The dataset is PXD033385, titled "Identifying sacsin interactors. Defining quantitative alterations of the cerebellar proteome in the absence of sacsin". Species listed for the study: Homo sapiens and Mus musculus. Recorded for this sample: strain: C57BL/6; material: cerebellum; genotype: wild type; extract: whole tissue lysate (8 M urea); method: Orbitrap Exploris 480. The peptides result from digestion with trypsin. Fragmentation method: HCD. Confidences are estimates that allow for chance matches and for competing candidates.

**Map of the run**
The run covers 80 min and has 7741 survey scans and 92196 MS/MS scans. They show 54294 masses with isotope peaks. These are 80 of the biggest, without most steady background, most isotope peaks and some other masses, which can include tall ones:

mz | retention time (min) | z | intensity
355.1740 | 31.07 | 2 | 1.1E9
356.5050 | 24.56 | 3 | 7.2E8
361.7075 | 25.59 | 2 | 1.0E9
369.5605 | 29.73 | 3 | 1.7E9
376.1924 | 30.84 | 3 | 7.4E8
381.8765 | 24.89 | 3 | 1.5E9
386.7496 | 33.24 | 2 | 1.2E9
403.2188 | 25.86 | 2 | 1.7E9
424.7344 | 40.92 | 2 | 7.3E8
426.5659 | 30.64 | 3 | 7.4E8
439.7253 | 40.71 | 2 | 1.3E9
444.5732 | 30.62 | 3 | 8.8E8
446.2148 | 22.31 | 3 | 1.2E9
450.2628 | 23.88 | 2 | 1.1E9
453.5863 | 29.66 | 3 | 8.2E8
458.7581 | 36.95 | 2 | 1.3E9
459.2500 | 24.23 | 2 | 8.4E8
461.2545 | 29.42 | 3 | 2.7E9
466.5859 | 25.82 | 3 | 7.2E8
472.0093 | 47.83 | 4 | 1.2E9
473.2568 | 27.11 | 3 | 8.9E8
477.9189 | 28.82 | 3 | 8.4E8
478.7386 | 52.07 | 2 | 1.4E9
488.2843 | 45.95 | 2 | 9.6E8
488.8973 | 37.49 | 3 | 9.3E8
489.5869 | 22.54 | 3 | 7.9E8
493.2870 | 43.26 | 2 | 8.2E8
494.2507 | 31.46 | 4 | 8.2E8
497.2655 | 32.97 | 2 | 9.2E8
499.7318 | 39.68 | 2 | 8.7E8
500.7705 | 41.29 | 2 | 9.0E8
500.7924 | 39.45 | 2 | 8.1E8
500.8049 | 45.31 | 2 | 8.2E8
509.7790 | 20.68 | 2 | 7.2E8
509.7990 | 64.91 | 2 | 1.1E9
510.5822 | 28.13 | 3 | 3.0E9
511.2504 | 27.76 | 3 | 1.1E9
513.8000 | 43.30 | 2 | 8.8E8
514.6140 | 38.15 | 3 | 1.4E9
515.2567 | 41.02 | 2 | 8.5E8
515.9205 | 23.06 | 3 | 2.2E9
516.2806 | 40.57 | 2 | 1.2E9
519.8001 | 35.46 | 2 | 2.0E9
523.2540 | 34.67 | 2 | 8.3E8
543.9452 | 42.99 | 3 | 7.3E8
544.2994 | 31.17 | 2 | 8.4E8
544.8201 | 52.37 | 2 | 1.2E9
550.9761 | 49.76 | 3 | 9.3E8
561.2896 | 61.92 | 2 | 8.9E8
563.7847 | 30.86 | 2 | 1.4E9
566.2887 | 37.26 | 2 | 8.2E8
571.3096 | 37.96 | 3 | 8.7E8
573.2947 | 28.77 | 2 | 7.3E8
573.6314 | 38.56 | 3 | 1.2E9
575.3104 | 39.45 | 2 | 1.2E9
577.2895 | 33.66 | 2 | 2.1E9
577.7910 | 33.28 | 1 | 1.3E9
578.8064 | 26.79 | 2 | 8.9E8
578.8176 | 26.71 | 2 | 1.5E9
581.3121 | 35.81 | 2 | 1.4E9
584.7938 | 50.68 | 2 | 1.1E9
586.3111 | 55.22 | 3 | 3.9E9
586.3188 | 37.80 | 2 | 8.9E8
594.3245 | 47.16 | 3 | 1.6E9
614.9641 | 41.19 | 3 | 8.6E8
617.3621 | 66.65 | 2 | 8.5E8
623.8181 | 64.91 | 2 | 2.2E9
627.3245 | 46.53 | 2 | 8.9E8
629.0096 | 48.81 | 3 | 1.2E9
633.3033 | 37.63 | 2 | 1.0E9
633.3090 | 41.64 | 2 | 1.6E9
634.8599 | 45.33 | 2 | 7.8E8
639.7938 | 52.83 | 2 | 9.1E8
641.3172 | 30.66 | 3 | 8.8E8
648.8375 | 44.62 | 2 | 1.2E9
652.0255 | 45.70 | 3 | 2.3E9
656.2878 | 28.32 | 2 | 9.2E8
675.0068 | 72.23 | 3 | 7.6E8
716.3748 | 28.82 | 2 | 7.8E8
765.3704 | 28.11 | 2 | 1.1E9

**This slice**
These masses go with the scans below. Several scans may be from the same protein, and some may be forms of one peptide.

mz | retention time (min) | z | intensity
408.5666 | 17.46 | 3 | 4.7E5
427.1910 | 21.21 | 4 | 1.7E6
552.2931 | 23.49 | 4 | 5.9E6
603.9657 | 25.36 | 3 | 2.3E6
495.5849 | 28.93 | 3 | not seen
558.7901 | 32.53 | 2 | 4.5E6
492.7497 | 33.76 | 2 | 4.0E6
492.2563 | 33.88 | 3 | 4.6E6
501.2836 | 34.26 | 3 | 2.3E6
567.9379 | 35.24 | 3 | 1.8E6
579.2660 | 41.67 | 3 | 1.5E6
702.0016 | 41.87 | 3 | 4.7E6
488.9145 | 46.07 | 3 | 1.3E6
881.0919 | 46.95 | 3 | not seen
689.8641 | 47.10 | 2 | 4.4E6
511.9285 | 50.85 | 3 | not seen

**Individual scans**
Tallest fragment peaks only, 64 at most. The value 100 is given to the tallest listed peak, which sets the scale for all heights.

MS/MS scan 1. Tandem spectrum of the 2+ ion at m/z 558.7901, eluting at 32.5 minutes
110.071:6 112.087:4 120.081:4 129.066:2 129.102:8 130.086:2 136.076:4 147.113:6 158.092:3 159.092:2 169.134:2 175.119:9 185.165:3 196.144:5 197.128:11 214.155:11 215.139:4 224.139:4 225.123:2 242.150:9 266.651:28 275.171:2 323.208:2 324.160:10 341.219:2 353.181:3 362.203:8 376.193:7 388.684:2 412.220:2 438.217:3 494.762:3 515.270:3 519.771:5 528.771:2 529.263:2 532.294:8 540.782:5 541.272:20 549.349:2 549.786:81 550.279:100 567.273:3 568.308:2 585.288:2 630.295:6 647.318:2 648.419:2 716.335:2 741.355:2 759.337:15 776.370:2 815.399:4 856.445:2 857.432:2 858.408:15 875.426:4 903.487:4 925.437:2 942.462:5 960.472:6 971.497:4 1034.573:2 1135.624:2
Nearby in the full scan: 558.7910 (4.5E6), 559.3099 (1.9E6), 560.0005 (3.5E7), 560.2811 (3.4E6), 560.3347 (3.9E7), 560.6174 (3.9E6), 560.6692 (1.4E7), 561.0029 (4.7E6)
Peptide matches:
- QLVEDRGSGR (99%)
From: Probable ATP-dependent RNA helicase DDX5 (Ddx5, Q61656)
What each peak is:
112.087	R-NH3 immonium
158.092	y1-NH3+
175.119	y1+
214.155	a2+
224.139	b2-H2O+
225.123	b2-NH3+
242.150	b2+
266.651	y5++
323.208	b3-H2O+
324.160	y6++
341.219	b3+
376.193	y4+
388.684	y7++
438.217	y8++
494.762	y9++
515.270	y5-NH3+
532.294	y5+
549.786	precursor-H2O++
550.279	precursor-NH3++
567.273	b5-H2O+
585.288	b5+
630.295	y6-NH3+
647.318	y6+
759.337	y7-NH3+
776.370	y7+
857.432	y8-H2O+
858.408	y8-NH3+
875.426	y8+
925.437	b9-NH3+
942.462	b9+
971.497	y9-NH3+

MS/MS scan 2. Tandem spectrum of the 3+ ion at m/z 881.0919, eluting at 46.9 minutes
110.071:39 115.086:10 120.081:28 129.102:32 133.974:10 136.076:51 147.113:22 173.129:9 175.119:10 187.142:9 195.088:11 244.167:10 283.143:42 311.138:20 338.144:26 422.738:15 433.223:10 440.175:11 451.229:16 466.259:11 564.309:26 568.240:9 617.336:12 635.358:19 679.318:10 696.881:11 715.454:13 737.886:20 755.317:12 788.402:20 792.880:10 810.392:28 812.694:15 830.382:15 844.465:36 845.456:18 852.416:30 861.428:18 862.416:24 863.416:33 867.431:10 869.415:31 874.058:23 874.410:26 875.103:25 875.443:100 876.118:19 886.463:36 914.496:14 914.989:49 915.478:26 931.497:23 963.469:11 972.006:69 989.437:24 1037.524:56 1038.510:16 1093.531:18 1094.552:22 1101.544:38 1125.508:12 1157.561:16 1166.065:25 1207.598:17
Peptide matches:
- FYEQMNGPVTSGSRQEN[Deamidated]GASVILR (85%)
- FYEQMNGPVTSGSRQ[Deamidated]ENGASVILR (5%)
From: Isoform 3 of Elongation factor 1-delta (Eef1d, P57776-3) (or a close relative)
What each peak is, assuming the first:
120.081	F immonium
136.076	Y immonium
175.119	y1+
283.143	a2+
311.138	b2+
440.175	b3+
568.240	b4+
715.454	y7+
737.886	y14++
788.402	y15++
875.103	precursor-H2O+++
886.463	y17++
914.989	y18++
963.469	y19-NH3++
972.006	y19++
1037.524	y20++
1101.544	y21++
1157.561	y22-NH3++
1166.065	y22++

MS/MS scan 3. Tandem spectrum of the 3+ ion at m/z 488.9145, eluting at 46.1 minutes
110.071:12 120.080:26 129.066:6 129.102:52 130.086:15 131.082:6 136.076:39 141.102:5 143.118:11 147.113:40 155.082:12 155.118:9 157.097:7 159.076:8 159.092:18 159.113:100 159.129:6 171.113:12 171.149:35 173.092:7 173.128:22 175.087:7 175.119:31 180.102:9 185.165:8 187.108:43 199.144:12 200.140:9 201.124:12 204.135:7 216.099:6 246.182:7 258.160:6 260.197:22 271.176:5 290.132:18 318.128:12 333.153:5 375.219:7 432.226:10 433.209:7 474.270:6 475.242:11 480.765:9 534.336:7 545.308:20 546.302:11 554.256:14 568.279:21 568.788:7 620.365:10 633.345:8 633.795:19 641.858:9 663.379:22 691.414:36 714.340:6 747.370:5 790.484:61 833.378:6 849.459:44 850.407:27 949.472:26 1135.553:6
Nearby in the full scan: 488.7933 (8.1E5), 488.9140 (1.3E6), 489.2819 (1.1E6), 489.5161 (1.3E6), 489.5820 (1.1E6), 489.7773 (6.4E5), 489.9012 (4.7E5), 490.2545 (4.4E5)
Peptide matches:
- VVMWVC[Carbamidomethyl]NLC[Carbamidomethyl]RK (99%)
From: Regulating synaptic membrane exocytosis protein 1 (Rims1, Q99NE5)
What each peak is:
129.102	y1-H2O+
130.086	y1-NH3+
147.113	y1+
159.092	W immonium
171.149	a2+
199.144	b2+
475.242	y7++
568.279	y8++
633.795	y9++
833.378	y6-NH3+
850.407	y6+
949.472	y7+
1135.553	y8+

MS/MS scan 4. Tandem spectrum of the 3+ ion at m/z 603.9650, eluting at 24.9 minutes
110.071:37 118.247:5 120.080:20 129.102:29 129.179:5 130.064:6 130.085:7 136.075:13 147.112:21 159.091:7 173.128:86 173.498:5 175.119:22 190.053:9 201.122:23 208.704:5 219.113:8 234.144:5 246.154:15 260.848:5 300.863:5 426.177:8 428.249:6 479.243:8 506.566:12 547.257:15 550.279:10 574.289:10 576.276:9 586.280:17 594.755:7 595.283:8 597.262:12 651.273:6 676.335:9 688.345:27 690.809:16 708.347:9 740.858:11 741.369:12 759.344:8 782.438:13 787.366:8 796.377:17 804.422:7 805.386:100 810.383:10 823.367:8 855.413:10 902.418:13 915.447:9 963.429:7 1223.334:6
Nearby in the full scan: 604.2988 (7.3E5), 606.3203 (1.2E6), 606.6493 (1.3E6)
Peptide matches:
- TVEELRSTADSAAGSTSK (99%)
From: Girdin (Ccdc88a, Q5SNZ0)
What each peak is:
129.102	y1-H2O+
130.085	y1-NH3+
147.112	y1+
159.091	y3-H2O++
173.128	a2+
201.122	b2+
234.144	y2+
479.243	y5+
550.279	y6+
586.280	b11-H2O++
595.283	b11++
676.335	y14++
708.347	y8+
740.858	y15++
796.377	y16-H2O++
805.386	y16++
823.367	y9+

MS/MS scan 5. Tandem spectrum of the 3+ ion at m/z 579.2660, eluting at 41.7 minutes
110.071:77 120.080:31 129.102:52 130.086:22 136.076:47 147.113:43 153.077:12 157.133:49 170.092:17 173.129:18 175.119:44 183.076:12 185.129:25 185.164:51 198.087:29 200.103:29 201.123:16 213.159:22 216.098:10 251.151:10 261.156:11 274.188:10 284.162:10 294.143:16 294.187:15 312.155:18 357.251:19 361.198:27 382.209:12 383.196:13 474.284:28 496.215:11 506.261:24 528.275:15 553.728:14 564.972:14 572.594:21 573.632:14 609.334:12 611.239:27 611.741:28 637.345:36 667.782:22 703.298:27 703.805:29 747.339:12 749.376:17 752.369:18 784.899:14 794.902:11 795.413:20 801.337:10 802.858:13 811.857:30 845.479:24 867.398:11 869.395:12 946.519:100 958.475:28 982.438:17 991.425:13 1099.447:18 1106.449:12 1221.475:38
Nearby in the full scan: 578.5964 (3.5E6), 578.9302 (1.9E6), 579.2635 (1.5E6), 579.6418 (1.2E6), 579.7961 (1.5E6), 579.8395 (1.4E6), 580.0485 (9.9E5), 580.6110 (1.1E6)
Peptide matches:
- IEREPEDN[Deamidated]DYLWR (99%)
From: Anion exchange protein (Slc4a4, E9Q8N8)
What each peak is:
136.076	Y immonium
175.119	y1+
361.198	y2+
382.209	b3-NH3+
474.284	y3+
528.275	b4+
637.345	y4+
747.339	y11++
752.369	y5+
802.858	y12-H2O++
811.857	y12++
867.398	y6+
869.395	b7+
982.438	y7+
1099.447	b9+

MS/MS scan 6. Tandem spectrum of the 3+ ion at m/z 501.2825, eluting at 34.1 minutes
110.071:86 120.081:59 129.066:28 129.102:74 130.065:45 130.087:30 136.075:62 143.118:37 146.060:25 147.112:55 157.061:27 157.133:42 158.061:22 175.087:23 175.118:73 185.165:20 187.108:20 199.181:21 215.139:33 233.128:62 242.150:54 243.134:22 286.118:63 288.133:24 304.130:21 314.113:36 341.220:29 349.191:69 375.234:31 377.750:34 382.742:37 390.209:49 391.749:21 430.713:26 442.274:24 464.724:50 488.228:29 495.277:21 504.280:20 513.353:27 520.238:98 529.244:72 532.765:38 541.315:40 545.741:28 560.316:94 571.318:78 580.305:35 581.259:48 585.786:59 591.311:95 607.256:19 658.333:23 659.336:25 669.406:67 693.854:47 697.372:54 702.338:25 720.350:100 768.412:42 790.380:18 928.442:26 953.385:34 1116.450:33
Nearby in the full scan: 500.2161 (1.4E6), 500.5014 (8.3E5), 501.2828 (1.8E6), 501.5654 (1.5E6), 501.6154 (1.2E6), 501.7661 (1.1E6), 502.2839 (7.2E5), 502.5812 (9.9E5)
Peptide matches:
- AVRVDKLESELSR (99%)
From: Girdin (Ccdc88a, Q5SNZ0)
What each peak is:
143.118	a2+
175.118	y1+
375.234	y3+
382.742	b7-H2O++
391.749	b7++
495.277	precursor-H2O+++
504.280	y4+
541.315	b5+
591.311	y5+
669.406	b6+
702.338	y6-H2O+
720.350	y6+

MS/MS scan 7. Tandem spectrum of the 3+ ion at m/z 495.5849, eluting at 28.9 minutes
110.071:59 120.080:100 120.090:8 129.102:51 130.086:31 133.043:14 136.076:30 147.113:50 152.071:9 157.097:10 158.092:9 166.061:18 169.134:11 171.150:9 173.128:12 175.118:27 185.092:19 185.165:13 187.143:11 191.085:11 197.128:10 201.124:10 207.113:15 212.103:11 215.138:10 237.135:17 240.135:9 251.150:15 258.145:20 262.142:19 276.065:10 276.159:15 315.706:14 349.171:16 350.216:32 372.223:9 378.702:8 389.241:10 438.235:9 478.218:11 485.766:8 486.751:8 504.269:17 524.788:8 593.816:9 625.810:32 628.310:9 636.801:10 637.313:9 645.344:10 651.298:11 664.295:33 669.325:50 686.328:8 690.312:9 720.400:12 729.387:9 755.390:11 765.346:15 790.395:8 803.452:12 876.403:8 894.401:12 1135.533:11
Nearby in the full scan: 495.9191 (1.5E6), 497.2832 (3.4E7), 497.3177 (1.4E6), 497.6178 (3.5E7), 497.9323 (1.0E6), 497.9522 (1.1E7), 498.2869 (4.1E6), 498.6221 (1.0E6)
Peptide matches:
- IVHLQETC[Carbamidomethyl]DLEK (99%)
From: Neurolysin, mitochondrial (Nln, Q91YP2)
What each peak is:
110.071	H immonium
129.102	y1-H2O+
130.086	y1-NH3+
133.043	C(cam) immonium
147.113	y1+
185.165	a2+
258.145	y2-H2O+
276.159	y2+
350.216	b3+
389.241	y3+
504.269	y4+
636.801	y10++
664.295	y5+
686.328	y11++
720.400	b6+
765.346	y6+
803.452	b7-H2O+
894.401	y7+
1135.533	y9+

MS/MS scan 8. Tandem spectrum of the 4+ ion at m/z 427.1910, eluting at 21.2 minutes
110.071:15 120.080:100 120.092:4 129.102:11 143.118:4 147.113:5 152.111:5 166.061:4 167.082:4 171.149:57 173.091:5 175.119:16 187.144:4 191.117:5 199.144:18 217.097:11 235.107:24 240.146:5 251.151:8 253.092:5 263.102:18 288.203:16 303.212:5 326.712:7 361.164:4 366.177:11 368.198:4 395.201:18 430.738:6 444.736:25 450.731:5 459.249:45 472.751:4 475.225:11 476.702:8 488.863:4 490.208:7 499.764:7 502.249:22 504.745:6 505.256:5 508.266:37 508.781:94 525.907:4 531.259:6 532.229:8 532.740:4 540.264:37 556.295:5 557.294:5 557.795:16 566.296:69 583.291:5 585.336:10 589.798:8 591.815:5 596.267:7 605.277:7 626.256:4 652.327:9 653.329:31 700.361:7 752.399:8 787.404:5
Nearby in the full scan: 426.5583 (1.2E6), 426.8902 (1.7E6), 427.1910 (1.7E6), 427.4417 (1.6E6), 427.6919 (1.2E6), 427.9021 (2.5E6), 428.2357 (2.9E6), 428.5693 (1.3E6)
Peptide matches:
- LHDMEMERDMDRK (90%)
From: Girdin (Ccdc88a, Q5SNZ0)
What each peak is:
110.071	H immonium
129.102	y1-H2O+
147.113	y1+
152.111	y2++
251.151	b2+
303.212	y2+
366.177	b3+
475.225	y7++
532.229	y8-NH3++
596.267	y9-H2O++
605.277	y9++
626.256	b5+

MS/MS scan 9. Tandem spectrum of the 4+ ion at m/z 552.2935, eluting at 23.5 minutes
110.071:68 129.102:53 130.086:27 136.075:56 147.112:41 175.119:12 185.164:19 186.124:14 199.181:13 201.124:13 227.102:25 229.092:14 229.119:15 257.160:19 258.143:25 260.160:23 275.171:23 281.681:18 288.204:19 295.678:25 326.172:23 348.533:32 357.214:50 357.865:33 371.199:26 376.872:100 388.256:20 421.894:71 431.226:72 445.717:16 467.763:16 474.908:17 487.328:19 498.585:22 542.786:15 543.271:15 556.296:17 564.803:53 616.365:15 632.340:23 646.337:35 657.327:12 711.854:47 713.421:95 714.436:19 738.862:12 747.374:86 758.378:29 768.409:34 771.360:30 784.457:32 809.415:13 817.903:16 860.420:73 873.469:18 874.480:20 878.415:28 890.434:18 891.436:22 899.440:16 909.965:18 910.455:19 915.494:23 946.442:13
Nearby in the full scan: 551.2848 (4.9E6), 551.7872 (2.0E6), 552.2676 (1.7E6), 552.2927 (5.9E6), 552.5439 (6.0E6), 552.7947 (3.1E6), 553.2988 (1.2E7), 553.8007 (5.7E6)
Peptide matches:
- KRPHASVGTHGYMAPEVLQK (99%)
From: Beta-adrenergic receptor kinase 1 (Grk2, Q99MK8)
What each peak is:
110.071	H immonium
129.102	y1-H2O+
130.086	y1-NH3+
136.075	Y immonium
147.112	y1+
201.124	internal EV-CO
227.102	internal PE
229.119	internal EV
257.160	y2-H2O+
258.143	y2-NH3+
260.160	b4++
275.171	y2+
295.678	b5++
326.172	internal PEV
357.214	y6++
357.865	b10+++
376.872	b11+++
388.256	y3+
431.226	b12+++
467.763	b9++
474.908	b13+++
487.328	y4+
498.585	b14+++
556.296	b11-NH3++
564.803	b11++
616.365	y5+
646.337	b12++
711.854	b13++
713.421	y6+
738.862	b14-NH3++
747.374	b14++
784.457	y7+
860.420	b16++
909.965	b17++
915.494	y8+

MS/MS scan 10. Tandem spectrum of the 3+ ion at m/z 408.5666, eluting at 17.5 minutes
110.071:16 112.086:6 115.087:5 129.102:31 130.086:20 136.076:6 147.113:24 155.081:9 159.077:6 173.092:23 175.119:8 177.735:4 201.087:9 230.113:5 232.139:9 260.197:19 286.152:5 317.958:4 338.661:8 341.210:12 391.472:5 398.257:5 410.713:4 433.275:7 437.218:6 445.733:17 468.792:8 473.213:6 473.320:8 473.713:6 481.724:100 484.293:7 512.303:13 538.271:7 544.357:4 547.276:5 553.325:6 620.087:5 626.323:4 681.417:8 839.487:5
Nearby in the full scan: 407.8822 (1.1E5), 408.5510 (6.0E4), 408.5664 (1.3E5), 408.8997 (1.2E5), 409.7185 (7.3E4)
Peptide matches:
- AESAALHAGLRK (99%)
From: Transforming acidic coiled-coil-containing protein 1 (Tacc1, Q6Y685)
What each peak is:
110.071	H immonium
112.086	R-NH3 immonium
129.102	y1-H2O+
130.086	y1-NH3+
147.113	y1+
173.092	a2+
201.087	b2+
230.113	internal SAA
341.210	y6++
433.275	y8++
468.792	y9++
473.320	y4+
512.303	y10++
544.357	y5+
681.417	y6+

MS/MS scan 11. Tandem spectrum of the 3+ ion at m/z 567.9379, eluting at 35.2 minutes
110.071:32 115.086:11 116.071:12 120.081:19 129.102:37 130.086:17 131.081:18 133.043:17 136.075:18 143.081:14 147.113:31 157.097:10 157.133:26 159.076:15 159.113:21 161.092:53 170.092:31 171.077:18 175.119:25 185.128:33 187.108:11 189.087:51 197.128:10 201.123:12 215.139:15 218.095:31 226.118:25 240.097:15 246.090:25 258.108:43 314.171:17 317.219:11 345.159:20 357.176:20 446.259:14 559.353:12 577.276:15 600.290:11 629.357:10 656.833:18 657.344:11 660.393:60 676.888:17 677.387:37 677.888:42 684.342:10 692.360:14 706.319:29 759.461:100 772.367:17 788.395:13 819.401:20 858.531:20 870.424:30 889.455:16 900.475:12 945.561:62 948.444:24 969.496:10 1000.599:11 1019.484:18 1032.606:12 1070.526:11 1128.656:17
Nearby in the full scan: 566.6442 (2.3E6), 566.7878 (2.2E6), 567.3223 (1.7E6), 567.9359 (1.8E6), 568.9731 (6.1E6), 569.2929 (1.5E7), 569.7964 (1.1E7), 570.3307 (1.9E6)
Peptide matches:
- ASC[Carbamidomethyl]ALETVWEDRHK (99%)
From: Isoform 3 of Elongation factor 1-delta (Eef1d, P57776-3) (or a close relative)
What each peak is:
110.071	H immonium
129.102	y1-H2O+
130.086	y1-NH3+
131.081	a2+
133.043	C(cam) immonium
147.113	y1+
159.076	b2+
600.290	y9++
656.833	y10++
684.342	y5+
692.360	y11++
772.367	y12++
870.424	y6+
969.496	y7+
1070.526	y8+
Probable co-eluting peptide: IAEIEAEMAR, 2+, precursor 566.79. Ions: y1+ 175.119, b2+ 185.128, b3+ 314.171, y5+ 577.276, y6+ 706.319, y7+ 819.401, y8+ 948.444, y9+ 1019.484

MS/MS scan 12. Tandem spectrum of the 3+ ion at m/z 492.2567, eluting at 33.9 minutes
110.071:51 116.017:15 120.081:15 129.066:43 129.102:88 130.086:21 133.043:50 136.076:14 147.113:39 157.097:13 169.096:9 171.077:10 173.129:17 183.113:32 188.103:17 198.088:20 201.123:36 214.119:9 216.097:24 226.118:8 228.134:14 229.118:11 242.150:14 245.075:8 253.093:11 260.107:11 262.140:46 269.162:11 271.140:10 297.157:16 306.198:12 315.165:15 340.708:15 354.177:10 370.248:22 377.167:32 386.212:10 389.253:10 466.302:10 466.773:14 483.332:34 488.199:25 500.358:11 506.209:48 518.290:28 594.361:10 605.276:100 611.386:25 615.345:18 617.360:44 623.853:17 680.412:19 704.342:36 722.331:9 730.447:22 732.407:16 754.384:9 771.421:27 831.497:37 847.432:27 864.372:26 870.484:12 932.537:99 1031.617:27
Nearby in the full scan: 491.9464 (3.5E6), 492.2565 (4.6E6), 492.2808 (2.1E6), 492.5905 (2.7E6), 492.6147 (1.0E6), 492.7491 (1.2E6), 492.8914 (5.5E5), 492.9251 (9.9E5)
Peptide matches:
- KLQIQC[Carbamidomethyl]VVEDDK (99%)
From: Isoform 3 of Elongation factor 1-delta (Eef1d, P57776-3) (or a close relative)
What each peak is:
129.102	y1-H2O+
130.086	y1-NH3+
133.043	C(cam) immonium
147.113	y1+
262.140	y2+
306.198	b5++
370.248	b3+
377.167	y3+
386.212	b6++
466.302	b4-NH3+
483.332	b4+
488.199	y4-H2O+
506.209	y4+
594.361	b5-NH3+
605.276	y5+
611.386	b5+
704.342	y6+
754.384	b6-NH3+
771.421	b6+
864.372	y7+
870.484	b7+
Probable co-eluting peptide: AGVNTVTTLVENKK, 3+, precursor 491.95. Ions: b2+ 129.066, b3+ 228.134, y3+ 389.253, y4+ 518.290, y5+ 617.360, y6+ 730.447, y7+ 831.497, y8+ 932.537

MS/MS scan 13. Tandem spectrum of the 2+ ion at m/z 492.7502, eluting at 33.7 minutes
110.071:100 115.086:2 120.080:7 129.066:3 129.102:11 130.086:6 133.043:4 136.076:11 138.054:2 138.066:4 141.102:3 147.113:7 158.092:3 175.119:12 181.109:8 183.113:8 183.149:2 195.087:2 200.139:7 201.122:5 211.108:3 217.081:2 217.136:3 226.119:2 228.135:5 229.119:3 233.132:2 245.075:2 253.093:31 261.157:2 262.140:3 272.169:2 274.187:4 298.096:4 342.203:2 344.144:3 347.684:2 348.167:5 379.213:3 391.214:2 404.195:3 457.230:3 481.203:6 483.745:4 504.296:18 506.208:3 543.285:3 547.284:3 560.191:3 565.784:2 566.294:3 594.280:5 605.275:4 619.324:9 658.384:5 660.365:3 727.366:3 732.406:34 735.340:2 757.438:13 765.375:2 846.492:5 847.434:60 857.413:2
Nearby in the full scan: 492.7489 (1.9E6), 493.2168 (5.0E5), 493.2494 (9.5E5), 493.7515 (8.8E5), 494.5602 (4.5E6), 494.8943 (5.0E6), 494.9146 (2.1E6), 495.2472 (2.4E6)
Peptide matches:
- HDLDLICR (99%)
From: Serine/threonine-protein phosphatase PP1-alpha catalytic subunit (Ppp1ca, P62137) (or a close relative)
What each peak is:
110.071	H immonium
158.092	y1-NH3+
175.119	y1+
201.122	internal DL-CO
229.119	internal DL
253.093	b2+
342.203	internal LDL
344.144	internal DLD
348.167	b3-H2O+
391.214	y3+
457.230	internal DLDL
481.203	b4+
483.745	precursor-H2O++
504.296	y4+
619.324	y5+
732.406	y6+
847.434	y7+

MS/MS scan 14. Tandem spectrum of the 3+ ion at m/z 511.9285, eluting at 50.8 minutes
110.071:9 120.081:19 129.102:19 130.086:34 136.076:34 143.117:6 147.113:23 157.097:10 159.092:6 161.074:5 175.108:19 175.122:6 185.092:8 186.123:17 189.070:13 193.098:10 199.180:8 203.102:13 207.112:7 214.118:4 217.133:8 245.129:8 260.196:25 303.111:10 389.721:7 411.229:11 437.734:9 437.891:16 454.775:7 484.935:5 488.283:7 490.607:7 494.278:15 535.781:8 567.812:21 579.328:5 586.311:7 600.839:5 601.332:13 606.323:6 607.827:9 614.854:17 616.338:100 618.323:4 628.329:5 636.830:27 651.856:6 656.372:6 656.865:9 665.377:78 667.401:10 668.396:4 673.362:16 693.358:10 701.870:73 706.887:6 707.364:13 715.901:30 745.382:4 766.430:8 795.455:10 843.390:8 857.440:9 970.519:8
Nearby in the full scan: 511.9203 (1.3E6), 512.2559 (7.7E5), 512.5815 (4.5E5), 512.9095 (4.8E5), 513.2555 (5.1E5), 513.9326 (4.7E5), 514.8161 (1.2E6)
Peptide matches:
- MGNPFLTQWQRR (99%)
From: Beta-adrenergic receptor kinase 1 (Grk2, Q99MK8)
What each peak is:
120.081	F immonium
159.092	W immonium
161.074	a2+
175.122	y1+
189.070	b2+
303.111	b3+
411.229	y9+++
437.734	y6++
494.278	y7++
567.812	y8++
607.827	y9-NH3++
616.338	y9++
628.329	y4-NH3+
673.362	y10++
693.358	y11-NH3++
701.870	y11++
857.440	y6-NH3+
970.519	y7-NH3+

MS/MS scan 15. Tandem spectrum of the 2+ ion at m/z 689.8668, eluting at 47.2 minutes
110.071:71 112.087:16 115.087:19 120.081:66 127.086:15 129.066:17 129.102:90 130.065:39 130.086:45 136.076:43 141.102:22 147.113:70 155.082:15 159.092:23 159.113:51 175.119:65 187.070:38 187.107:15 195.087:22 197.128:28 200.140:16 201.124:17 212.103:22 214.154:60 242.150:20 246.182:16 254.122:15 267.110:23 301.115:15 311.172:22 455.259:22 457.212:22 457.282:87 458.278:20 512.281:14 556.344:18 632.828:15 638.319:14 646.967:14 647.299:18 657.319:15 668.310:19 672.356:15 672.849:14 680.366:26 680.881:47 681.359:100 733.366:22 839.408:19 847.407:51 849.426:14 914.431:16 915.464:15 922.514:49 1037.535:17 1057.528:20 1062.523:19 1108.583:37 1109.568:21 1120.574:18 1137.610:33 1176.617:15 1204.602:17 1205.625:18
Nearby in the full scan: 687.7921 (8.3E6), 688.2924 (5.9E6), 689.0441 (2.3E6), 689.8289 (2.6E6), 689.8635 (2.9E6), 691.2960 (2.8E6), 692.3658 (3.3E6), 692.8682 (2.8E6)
Peptide matches:
- NRADYLNPLFR (99%)
From: Phosphatidylinositol-3-phosphate phosphatase MTMR7 (Mtmr7, Q9Z2C9)
What each peak is:
112.087	R-NH3 immonium
120.081	F immonium
136.076	Y immonium
175.119	y1+
254.122	b2-NH3+
457.212	b4+
681.359	precursor-NH3++
733.366	b6+
847.407	b7+
922.514	y7+
1037.535	y8+
1057.528	b9+
1108.583	y9+
1176.617	a10+
1204.602	b10+

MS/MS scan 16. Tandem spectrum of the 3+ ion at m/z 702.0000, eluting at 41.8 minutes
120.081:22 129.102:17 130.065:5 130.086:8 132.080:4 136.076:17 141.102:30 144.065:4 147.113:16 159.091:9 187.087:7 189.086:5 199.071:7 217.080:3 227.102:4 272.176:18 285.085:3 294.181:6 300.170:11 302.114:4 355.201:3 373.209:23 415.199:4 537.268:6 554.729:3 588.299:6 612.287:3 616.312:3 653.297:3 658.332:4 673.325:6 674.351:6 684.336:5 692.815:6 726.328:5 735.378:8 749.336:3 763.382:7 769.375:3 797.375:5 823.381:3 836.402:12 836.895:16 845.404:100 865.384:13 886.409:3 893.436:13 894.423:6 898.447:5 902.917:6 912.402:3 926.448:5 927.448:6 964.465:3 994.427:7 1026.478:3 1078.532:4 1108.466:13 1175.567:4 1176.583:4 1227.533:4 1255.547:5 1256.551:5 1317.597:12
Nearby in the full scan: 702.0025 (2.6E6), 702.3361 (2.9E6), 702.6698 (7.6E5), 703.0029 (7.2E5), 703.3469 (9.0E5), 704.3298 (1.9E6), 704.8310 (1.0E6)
Peptide matches:
- LWDPRTPC[Carbamidomethyl]NAGTFSQPEK (99%)
From: Mitotic checkpoint protein BUB3 (Bub3, Q9WVA3)
What each peak is:
120.081	F immonium
129.102	y1-H2O+
130.086	y1-NH3+
147.113	y1+
159.091	W immonium
227.102	internal PE
272.176	a2+
300.170	b2+
302.114	internal WD
355.201	y3-H2O+
373.209	y3+
415.199	b3+
588.299	y5+
836.895	y15-NH3++
845.404	y15++
893.436	y8+
902.917	y16++
964.465	y9+
1026.478	b8+
1317.597	y12-H2O+

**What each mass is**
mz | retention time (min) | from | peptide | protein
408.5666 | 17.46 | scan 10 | AESAALHAGLRK | Tacc1
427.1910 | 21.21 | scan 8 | LHDMEMERDMDRK | Ccdc88a
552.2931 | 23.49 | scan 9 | KRPHASVGTHGYMAPEVLQK | Grk2
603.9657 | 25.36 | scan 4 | TVEELRSTADSAAGSTSK | Ccdc88a
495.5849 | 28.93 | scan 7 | IVHLQETC[Carbamidomethyl]DLEK | Nln
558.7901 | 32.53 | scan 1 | QLVEDRGSGR | Ddx5
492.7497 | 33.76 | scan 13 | HDLDLICR | Ppp1ca (or a close relative)
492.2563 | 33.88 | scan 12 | KLQIQC[Carbamidomethyl]VVEDDK | Eef1d (or a close relative)
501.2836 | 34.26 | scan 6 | AVRVDKLESELSR | Ccdc88a
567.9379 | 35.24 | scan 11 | ASC[Carbamidomethyl]ALETVWEDRHK | Eef1d (or a close relative)
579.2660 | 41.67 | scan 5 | IEREPEDN[Deamidated]DYLWR | Slc4a4
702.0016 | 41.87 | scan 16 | LWDPRTPC[Carbamidomethyl]NAGTFSQPEK | Bub3
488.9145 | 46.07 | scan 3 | VVMWVC[Carbamidomethyl]NLC[Carbamidomethyl]RK | Rims1
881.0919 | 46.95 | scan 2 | FYEQMNGPVTSGSRQEN[Deamidated]GASVILR (site uncertain) | Eef1d (or a close relative)
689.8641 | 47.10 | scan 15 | NRADYLNPLFR | Mtmr7
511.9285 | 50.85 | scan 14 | MGNPFLTQWQRR | Grk2

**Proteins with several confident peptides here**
- Scans 2, 11 and 12: 3 peptides of Isoform 3 of Elongation factor 1-delta (Eef1d, P57776-3). These scans cover residues 6-19, 404-427 and 621-632 of its 660 residues. Each could also come from a close relative.
- Scans 4, 6 and 8: 3 peptides of Girdin (Ccdc88a, Q5SNZ0). These scans cover residues 319-331, 391-403 and 475-492 of its 1873 residues.
- Scans 9 and 14: 2 peptides of Beta-adrenergic receptor kinase 1 (Grk2, Q99MK8). These scans cover residues 345-364 and 568-579 of its 689 residues.